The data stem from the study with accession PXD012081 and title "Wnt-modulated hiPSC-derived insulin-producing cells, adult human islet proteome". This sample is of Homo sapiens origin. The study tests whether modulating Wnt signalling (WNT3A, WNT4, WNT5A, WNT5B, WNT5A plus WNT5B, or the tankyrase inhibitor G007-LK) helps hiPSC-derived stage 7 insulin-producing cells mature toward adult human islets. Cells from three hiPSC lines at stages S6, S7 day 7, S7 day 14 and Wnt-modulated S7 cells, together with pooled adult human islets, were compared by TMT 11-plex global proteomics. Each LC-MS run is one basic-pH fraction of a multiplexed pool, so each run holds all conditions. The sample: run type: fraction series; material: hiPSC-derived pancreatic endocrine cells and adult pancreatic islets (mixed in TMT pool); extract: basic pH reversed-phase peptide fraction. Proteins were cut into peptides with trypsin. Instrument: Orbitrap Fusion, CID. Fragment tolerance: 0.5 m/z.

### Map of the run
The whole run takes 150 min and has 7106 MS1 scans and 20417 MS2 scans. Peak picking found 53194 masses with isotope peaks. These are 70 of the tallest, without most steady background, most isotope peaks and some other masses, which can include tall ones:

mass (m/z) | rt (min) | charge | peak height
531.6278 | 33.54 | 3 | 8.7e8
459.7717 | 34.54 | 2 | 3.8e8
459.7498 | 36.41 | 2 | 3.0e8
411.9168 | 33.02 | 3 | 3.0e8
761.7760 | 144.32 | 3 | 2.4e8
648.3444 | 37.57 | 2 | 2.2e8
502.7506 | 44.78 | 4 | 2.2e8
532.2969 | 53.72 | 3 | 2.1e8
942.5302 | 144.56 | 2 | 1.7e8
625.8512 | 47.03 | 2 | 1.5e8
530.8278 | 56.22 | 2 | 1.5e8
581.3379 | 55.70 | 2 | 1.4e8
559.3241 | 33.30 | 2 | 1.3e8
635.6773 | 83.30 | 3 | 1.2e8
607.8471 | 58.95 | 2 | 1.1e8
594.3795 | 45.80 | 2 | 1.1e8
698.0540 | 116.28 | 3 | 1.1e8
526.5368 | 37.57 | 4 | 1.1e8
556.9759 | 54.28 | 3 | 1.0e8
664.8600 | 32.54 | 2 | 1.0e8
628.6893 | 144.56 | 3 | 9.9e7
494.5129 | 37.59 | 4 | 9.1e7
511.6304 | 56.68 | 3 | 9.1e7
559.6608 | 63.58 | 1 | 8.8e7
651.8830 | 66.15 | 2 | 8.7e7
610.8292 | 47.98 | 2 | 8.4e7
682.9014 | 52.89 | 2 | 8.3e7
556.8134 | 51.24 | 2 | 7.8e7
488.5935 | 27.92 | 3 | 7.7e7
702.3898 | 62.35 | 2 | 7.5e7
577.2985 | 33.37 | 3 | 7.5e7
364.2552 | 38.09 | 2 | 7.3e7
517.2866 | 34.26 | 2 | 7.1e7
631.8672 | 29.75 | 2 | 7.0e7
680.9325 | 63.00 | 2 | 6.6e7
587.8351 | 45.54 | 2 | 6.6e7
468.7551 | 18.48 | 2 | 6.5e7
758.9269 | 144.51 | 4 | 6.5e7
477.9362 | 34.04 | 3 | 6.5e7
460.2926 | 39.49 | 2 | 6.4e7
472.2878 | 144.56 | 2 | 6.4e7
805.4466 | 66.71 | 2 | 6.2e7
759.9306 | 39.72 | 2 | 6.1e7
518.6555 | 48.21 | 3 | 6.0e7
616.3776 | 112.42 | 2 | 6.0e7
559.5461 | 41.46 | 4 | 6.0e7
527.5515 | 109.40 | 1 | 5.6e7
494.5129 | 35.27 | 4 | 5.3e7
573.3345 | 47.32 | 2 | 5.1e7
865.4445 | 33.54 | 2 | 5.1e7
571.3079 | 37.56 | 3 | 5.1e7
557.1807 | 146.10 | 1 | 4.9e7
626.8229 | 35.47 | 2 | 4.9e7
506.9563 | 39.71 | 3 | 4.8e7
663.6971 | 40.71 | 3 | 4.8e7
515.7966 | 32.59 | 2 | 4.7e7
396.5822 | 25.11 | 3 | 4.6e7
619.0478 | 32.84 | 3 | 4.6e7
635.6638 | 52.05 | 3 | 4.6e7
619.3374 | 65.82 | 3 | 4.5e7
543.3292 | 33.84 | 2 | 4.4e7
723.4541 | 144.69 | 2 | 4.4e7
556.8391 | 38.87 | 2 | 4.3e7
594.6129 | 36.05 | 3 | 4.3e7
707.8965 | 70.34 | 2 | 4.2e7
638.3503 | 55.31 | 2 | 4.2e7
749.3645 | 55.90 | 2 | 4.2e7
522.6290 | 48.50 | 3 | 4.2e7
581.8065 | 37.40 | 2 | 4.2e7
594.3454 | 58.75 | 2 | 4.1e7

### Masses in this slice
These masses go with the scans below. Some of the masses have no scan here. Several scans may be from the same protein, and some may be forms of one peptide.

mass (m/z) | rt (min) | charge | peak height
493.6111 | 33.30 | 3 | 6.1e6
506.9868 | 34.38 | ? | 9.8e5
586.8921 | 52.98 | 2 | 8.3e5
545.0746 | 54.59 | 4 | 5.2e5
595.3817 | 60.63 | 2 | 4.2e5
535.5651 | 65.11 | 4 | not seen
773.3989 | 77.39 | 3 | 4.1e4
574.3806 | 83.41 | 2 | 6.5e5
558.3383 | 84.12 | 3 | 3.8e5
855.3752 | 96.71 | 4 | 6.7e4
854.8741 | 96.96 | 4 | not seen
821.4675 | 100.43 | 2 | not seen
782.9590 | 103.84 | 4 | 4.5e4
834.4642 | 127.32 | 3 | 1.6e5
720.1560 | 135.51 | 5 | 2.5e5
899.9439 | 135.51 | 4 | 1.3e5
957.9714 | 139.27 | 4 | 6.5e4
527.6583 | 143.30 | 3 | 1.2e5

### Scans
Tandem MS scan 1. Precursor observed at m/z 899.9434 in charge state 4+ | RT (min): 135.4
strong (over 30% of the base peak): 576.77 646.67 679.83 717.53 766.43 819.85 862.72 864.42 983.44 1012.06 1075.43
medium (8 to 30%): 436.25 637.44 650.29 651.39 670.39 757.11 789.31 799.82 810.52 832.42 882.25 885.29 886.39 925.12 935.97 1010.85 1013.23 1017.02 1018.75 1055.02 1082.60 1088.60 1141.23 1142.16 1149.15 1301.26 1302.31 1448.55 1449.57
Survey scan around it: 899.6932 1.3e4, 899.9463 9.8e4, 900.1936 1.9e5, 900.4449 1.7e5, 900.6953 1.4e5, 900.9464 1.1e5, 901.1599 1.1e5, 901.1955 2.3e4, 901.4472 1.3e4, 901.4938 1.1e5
Labelled peaks:
  436.25 y3
  650.29 y5
  925.12 y7
  1012.06 y8
  1141.23 y9
  1301.26 y10
  1448.55 y11
  935.97 y15^2+
  864.42 b10^2+
  1018.75 b13^2+
  1075.43 b14^2+
  862.72 b17^3+
  983.44 b20^3+
  1017.02 b21^3+
  1013.23 y8 iso1
  1142.16 y9 iso1
  1302.31 y10 iso1
  1449.57 y11 iso1
Candidate peptides:
#1 [TMT6plex]-TVYC[Carbamidomethyl]NVHK[TMT6plex]HEPLVLFC[Carbamidomethyl]ESC[Carbamidomethyl]DTLTC[Carbamidomethyl]R, probability 99%

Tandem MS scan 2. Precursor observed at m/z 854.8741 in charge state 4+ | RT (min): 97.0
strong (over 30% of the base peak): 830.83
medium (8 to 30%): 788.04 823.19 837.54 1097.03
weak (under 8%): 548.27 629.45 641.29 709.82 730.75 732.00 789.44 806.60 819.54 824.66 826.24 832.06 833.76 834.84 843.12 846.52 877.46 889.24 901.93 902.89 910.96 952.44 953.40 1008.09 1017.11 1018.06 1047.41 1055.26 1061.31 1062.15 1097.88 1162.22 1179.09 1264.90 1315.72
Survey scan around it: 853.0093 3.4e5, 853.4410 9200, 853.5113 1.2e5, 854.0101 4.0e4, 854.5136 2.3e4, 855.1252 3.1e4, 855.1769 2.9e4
Labelled peaks:
  788.04 y13^2+
  837.54 y14^2+
  901.93 y15^2+
  952.44 y16^2+
  1017.11 y17^2+
  1097.03 y18^2+
  641.29 b4
Candidate peptides:
#1 [TMT6plex]-C[Carbamidomethyl]PPGFTGDYC[Carbamidomethyl]ETEVDLC[Carbamidomethyl]YSRPC[Carbamidomethyl]GPHGR, probability 90%

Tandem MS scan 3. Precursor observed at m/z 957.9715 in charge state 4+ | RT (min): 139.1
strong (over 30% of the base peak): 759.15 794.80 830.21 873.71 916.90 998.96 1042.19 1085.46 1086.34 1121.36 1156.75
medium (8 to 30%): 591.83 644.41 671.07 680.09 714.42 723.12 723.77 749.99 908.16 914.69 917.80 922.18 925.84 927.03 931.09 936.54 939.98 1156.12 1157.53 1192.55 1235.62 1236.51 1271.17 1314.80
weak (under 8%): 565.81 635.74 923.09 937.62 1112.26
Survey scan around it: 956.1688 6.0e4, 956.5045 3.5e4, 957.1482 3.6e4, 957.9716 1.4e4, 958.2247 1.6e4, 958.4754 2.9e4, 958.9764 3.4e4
Labelled peaks:
  998.96 y19^2+
  1121.36 y22^2+
  1156.75 y23^2+
  1235.62 y25^2+
  1271.17 y26^2+
  1314.80 y27^2+
  644.41 b12^2+
  723.12 b14^2+
  759.15 b15^2+
  830.21 b17^2+
  873.71 b18^2+
  794.80 y24^3+ or b16^2+
  908.16 b19-17^2+ or b19-18^2+
  916.90 b19^2+ or y7
  1042.19 b9 or y20^2+
  1085.46 y21^2+ or y35^3+
Candidate peptides:
#1 [TMT6plex]-RSTAPSAAASASASAAASSPAGGGAEALELLEHC[Carbamidomethyl]GVC[Carbamidomethyl]R as its M+1 isotope, probability 90%

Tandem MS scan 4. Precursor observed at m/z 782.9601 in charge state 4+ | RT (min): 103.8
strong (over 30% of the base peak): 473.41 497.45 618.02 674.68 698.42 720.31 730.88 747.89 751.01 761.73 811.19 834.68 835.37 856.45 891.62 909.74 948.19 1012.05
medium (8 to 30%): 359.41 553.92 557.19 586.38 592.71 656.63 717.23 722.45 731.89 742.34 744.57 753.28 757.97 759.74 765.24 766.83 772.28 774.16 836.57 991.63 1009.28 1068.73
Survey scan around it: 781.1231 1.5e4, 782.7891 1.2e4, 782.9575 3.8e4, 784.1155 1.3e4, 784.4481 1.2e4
Labelled peaks:
  473.41 y2
  698.42 y4
  592.71 y7^2+
  656.63 y8^2+
  835.37 y11^2+
  891.62 y12^2+
  948.19 y13^2+
  1012.05 y14^2+
  1068.73 y15^2+
  856.45 b5
  497.45 b6^2+
  553.92 b7^2+
  618.02 b8^2+
  674.68 b9^2+
  730.88 b10^2+
  909.74 b13^2+
  1009.28 b15^2+
  811.19 b17^3+
  557.19 y11^3+ or y6^2+
Candidate peptides:
#1 [TMT6plex]-QQEQLHLQLLTQQQAGK[TMT6plex]PQPK[TMT6plex], probability 99%

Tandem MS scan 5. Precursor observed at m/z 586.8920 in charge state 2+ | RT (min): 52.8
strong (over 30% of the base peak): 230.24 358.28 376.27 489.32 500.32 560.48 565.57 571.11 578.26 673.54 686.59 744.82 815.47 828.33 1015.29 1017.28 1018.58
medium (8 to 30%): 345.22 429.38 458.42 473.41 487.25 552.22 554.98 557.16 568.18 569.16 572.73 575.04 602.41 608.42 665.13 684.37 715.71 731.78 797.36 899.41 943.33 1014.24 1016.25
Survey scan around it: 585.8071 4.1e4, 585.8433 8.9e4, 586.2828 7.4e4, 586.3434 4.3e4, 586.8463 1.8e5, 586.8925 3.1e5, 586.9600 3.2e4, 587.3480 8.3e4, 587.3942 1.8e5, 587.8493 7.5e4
Labelled peaks:
  376.27 y1
  489.32 y2
  602.41 y3
  673.54 y4
  744.82 y5
  815.47 y6
  358.28 b1
  429.38 b2
  500.32 b3
  571.11 b4
  684.37 b5
  797.36 b6
  578.26 precursor-18^2+
Candidate peptides:
#1 [TMT6plex]-QAAAIIK[TMT6plex], probability 99%

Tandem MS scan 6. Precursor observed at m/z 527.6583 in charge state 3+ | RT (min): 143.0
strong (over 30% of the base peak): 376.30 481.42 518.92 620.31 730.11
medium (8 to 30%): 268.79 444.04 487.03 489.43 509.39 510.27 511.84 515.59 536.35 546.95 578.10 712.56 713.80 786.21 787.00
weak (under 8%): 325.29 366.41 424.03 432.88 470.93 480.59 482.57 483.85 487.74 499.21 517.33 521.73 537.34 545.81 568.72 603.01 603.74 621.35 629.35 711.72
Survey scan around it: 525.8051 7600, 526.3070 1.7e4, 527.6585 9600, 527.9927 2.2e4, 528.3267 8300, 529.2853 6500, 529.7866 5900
Labelled peaks:
  376.30 y1
  489.43 y2
  620.31 y3
  424.03 b5^2+
  481.42 b6^2+
  546.95 b7^2+
  629.35 b3-17
  621.35 y3 iso1
Candidate peptides:
#1 [TMT6plex]-RLFLSDMIK[TMT6plex], probability 95%

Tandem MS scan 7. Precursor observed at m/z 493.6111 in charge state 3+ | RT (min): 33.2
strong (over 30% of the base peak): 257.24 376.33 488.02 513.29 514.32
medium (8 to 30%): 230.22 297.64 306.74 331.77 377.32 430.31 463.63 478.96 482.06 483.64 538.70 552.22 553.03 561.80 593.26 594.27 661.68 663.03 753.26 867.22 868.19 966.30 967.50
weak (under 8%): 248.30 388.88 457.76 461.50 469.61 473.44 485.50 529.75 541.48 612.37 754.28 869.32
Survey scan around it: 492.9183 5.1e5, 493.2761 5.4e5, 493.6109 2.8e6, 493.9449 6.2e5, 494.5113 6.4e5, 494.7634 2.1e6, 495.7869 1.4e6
Labelled peaks:
  376.33 y1
  513.29 y2
  257.24 y2^2+
  612.37 y3
  306.74 y3^2+
  430.31 b2
  593.26 b3
  753.26 b4
  867.22 b5
  966.30 b6
  483.64 b6^2+
  552.22 b7^2+
  514.32 y2 iso1
  594.27 b3 iso1
  754.28 b4 iso1
  967.50 b6 iso1
Candidate peptides:
#1 [TMT6plex]-TVYC[Carbamidomethyl]NVHK[TMT6plex], probability 99%

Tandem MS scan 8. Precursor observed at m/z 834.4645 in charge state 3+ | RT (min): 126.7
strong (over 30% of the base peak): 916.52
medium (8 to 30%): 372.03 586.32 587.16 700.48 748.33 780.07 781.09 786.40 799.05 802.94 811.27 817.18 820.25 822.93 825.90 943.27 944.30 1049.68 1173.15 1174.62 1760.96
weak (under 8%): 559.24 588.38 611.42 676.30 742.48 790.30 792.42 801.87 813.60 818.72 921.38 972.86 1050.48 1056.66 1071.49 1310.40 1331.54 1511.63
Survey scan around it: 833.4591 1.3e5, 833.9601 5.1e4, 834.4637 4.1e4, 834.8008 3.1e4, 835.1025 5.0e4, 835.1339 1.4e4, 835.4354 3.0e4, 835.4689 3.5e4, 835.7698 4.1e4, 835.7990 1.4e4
Labelled peaks:
  372.03 y4^2+
  586.32 y8^2+
  780.07 y12^2+
  1071.49 y17^2+
  587.16 b3
  700.48 b4
  943.27 b6
  822.93 b13^2+
  811.27 b5-17
  559.24 a3
Candidate peptides:
#1 [TMT6plex]-MILIQDGSQN[Deamidated]TNVDK[TMT6plex]PLR, probability 55%
#2 [TMT6plex]-MILIQDGSQNTN[Deamidated]VDK[TMT6plex]PLR, probability 15%
#3 [TMT6plex]-MILIQDGSQ[Deamidated]NTNVDK[TMT6plex]PLR, probability 10%
#4 none of these, probability 20%
Positional isomers that this scan does not fully resolve.

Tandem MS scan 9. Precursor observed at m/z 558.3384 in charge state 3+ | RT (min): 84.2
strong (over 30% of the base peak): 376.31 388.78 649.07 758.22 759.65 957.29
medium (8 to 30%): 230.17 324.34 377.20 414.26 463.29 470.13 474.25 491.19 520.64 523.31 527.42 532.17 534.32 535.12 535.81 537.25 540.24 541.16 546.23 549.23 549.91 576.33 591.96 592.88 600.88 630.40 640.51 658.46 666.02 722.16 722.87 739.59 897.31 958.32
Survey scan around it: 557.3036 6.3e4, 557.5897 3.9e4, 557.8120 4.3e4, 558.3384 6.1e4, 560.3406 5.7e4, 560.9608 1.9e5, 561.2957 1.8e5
Labelled peaks:
  376.31 y1
  491.19 y2
  324.34 y3^2+
  388.78 y4^2+
  666.02 y9^2+
  414.26 b2
  527.42 b3
  640.51 b4
  591.96 b8^2+
  649.07 b9^2+
  630.40 y8^2+ or y3-17
Candidate peptides:
#1 [TMT6plex]-LALLQEERDK[TMT6plex], probability 99%

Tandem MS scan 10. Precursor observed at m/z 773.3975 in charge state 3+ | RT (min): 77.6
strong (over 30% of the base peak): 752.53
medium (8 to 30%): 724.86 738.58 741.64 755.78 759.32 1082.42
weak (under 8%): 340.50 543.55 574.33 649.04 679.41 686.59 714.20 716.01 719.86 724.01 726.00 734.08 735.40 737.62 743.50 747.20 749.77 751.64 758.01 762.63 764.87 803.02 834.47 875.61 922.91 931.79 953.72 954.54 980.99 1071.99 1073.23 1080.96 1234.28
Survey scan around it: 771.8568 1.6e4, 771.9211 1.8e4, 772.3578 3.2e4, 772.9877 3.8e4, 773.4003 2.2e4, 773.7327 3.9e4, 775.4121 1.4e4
Labelled peaks:
  679.41 y3
  340.50 y3^2+
  738.58 y9^2+
  980.99 y13^2+
  714.20 b4
Candidate peptides:
#1 [TMT6plex]-QVQEENFEYQDFK[TMT6plex]R, probability 90%

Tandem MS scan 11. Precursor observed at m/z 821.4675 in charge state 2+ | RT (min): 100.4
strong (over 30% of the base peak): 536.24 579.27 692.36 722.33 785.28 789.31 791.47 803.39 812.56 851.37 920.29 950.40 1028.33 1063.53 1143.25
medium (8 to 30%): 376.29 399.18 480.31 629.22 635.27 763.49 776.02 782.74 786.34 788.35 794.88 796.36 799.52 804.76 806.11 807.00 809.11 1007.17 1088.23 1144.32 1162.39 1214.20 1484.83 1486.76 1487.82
Labelled peaks:
  376.29 y1
  536.24 y2
  635.27 y3
  722.33 y4
  851.37 y5
  950.40 y6
  1063.53 y7
  480.31 b2
  579.27 b3
  692.36 b4
  791.47 b5
  812.56 precursor-18^2+
Candidate peptides:
#1 [TMT6plex]-SYVLVESVC[Carbamidomethyl]K[TMT6plex], probability 99%

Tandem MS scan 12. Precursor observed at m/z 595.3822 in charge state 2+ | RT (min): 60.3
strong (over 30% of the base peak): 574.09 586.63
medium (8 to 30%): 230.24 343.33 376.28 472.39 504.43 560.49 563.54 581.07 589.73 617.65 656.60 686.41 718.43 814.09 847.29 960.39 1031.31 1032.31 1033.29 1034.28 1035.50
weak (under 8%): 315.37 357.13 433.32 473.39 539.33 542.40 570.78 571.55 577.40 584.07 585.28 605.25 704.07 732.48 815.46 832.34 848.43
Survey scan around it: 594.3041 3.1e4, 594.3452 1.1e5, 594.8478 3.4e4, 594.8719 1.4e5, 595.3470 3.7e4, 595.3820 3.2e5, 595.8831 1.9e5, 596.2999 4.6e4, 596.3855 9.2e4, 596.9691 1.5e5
Labelled peaks:
  376.28 y1
  433.32 y2
  504.43 y3
  605.25 y4
  718.43 y5
  472.39 b2
  686.41 b4
  586.63 precursor-18^2+
  473.39 b2 iso1
Candidate peptides:
#1 [TMT6plex]-ELLTAGK[TMT6plex], probability 75%
#2 [TMT6plex]-EILTAGK[TMT6plex], probability 25%
Leucine and isoleucine cannot be told apart here.

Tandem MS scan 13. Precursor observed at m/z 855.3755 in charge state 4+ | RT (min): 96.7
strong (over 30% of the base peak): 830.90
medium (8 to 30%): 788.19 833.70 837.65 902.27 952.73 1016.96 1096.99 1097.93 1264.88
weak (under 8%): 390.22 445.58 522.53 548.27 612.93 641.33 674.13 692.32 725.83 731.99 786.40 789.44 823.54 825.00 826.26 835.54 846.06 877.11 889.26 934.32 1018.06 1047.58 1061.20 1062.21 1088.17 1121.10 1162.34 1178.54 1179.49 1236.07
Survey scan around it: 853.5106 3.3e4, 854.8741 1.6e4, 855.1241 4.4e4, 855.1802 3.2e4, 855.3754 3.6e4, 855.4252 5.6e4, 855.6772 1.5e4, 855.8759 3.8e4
Labelled peaks:
  837.65 y14^2+
  902.27 y15^2+
  952.73 y16^2+
  1016.96 y17^2+
  1096.99 y18^2+
  1178.54 y19^2+
  1236.07 y20^2+
  1264.88 y21^2+
  390.22 b1
  641.33 b4
  889.26 b6
  788.19 y13^2+ or b5
Candidate peptides:
#1 [TMT6plex]-C[Carbamidomethyl]PPGFTGDYC[Carbamidomethyl]ETEVDLC[Carbamidomethyl]YSRPC[Carbamidomethyl]GPHGR as its M+2 isotope, probability 99%

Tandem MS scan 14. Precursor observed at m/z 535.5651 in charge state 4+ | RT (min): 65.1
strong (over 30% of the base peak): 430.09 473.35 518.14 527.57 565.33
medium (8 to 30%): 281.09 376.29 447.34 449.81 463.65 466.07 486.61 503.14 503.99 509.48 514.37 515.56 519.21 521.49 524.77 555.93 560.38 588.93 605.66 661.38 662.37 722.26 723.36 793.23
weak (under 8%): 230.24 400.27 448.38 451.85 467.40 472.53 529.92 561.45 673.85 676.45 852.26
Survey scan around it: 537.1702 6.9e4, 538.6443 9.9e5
Labelled peaks:
  376.29 y1
  447.34 y2
  560.38 y3
  852.26 y5
  605.66 y6^2+
  673.85 y7^2+
  449.81 y7^3+
  722.26 b4
  793.23 b5
  466.07 b6^2+
  527.57 b9^3+
  588.93 b11^3+
  565.33 a3
  430.09 b2 or b7^3+
  473.35 y8^3+ or b8^3+
  448.38 y2 iso1
  561.45 y3 iso1
Candidate peptides:
#1 [TMT6plex]-VTYEAHK[TMT6plex]EYLAK[TMT6plex], probability 99%

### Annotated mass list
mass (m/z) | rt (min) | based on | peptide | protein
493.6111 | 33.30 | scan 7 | [TMT6plex]-TVYC[Carbamidomethyl]NVHK[TMT6plex] | TRIM28
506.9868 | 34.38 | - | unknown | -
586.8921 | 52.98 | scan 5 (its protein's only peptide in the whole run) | [TMT6plex]-QAAAIIK[TMT6plex] | MTTP (rests on one peptide)
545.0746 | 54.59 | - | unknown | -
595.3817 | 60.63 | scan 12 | [TMT6plex]-ELLTAGK[TMT6plex] (I or L uncertain) | MDN1 (or a close relative)
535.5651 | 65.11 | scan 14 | [TMT6plex]-VTYEAHK[TMT6plex]EYLAK[TMT6plex] | NBEA
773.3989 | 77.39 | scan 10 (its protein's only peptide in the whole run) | [TMT6plex]-QVQEENFEYQDFK[TMT6plex]R | KIF14 (rests on one peptide)
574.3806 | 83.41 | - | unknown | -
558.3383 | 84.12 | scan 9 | [TMT6plex]-LALLQEERDK[TMT6plex] | GOLGB1
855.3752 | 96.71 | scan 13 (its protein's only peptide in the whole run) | [TMT6plex]-C[Carbamidomethyl]PPGFTGDYC[Carbamidomethyl]ETEVDLC[Carbamidomethyl]YSRPC[Carbamidomethyl]GPHGR as its M+2 isotope | CELSR2 (rests on one peptide)
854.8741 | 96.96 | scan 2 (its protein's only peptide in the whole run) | [TMT6plex]-C[Carbamidomethyl]PPGFTGDYC[Carbamidomethyl]ETEVDLC[Carbamidomethyl]YSRPC[Carbamidomethyl]GPHGR | CELSR2 (rests on one peptide)
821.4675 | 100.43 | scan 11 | [TMT6plex]-SYVLVESVC[Carbamidomethyl]K[TMT6plex] | MDN1
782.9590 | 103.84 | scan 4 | [TMT6plex]-QQEQLHLQLLTQQQAGK[TMT6plex]PQPK[TMT6plex] | FOXP4
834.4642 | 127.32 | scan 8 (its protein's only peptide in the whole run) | [TMT6plex]-MILIQDGSQN[Deamidated]TNVDK[TMT6plex]PLR (uncertain) | KHSRP, if the peptide is right (rests on one peptide)
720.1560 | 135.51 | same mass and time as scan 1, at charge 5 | [TMT6plex]-TVYC[Carbamidomethyl]NVHK[TMT6plex]HEPLVLFC[Carbamidomethyl]ESC[Carbamidomethyl]DTLTC[Carbamidomethyl]R | TRIM28
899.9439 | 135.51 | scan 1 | [TMT6plex]-TVYC[Carbamidomethyl]NVHK[TMT6plex]HEPLVLFC[Carbamidomethyl]ESC[Carbamidomethyl]DTLTC[Carbamidomethyl]R | TRIM28
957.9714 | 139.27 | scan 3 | [TMT6plex]-RSTAPSAAASASASAAASSPAGGGAEALELLEHC[Carbamidomethyl]GVC[Carbamidomethyl]R as its M+1 isotope | TRIM28
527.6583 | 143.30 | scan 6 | [TMT6plex]-RLFLSDMIK[TMT6plex] | NBEA

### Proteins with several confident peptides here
- Scans 1, 3 and 7: 3 peptides of Transcription intermediary factor 1-beta (TRIM28, Q13263). These scans cover residues 32-69 and 206-230 of its 835 residues.
- Scans 6 and 14: 2 peptides of Neurobeachin (NBEA, Q8NFP9). These scans cover residues 866-874 and 949-960 of its 2946 residues.
- Scans 11 and 12: 2 peptides of Midasin (MDN1, Q9NU22). These scans cover residues 301-310 and 1507-1513 of its 5596 residues. 1 of the peptides could also come from a close relative.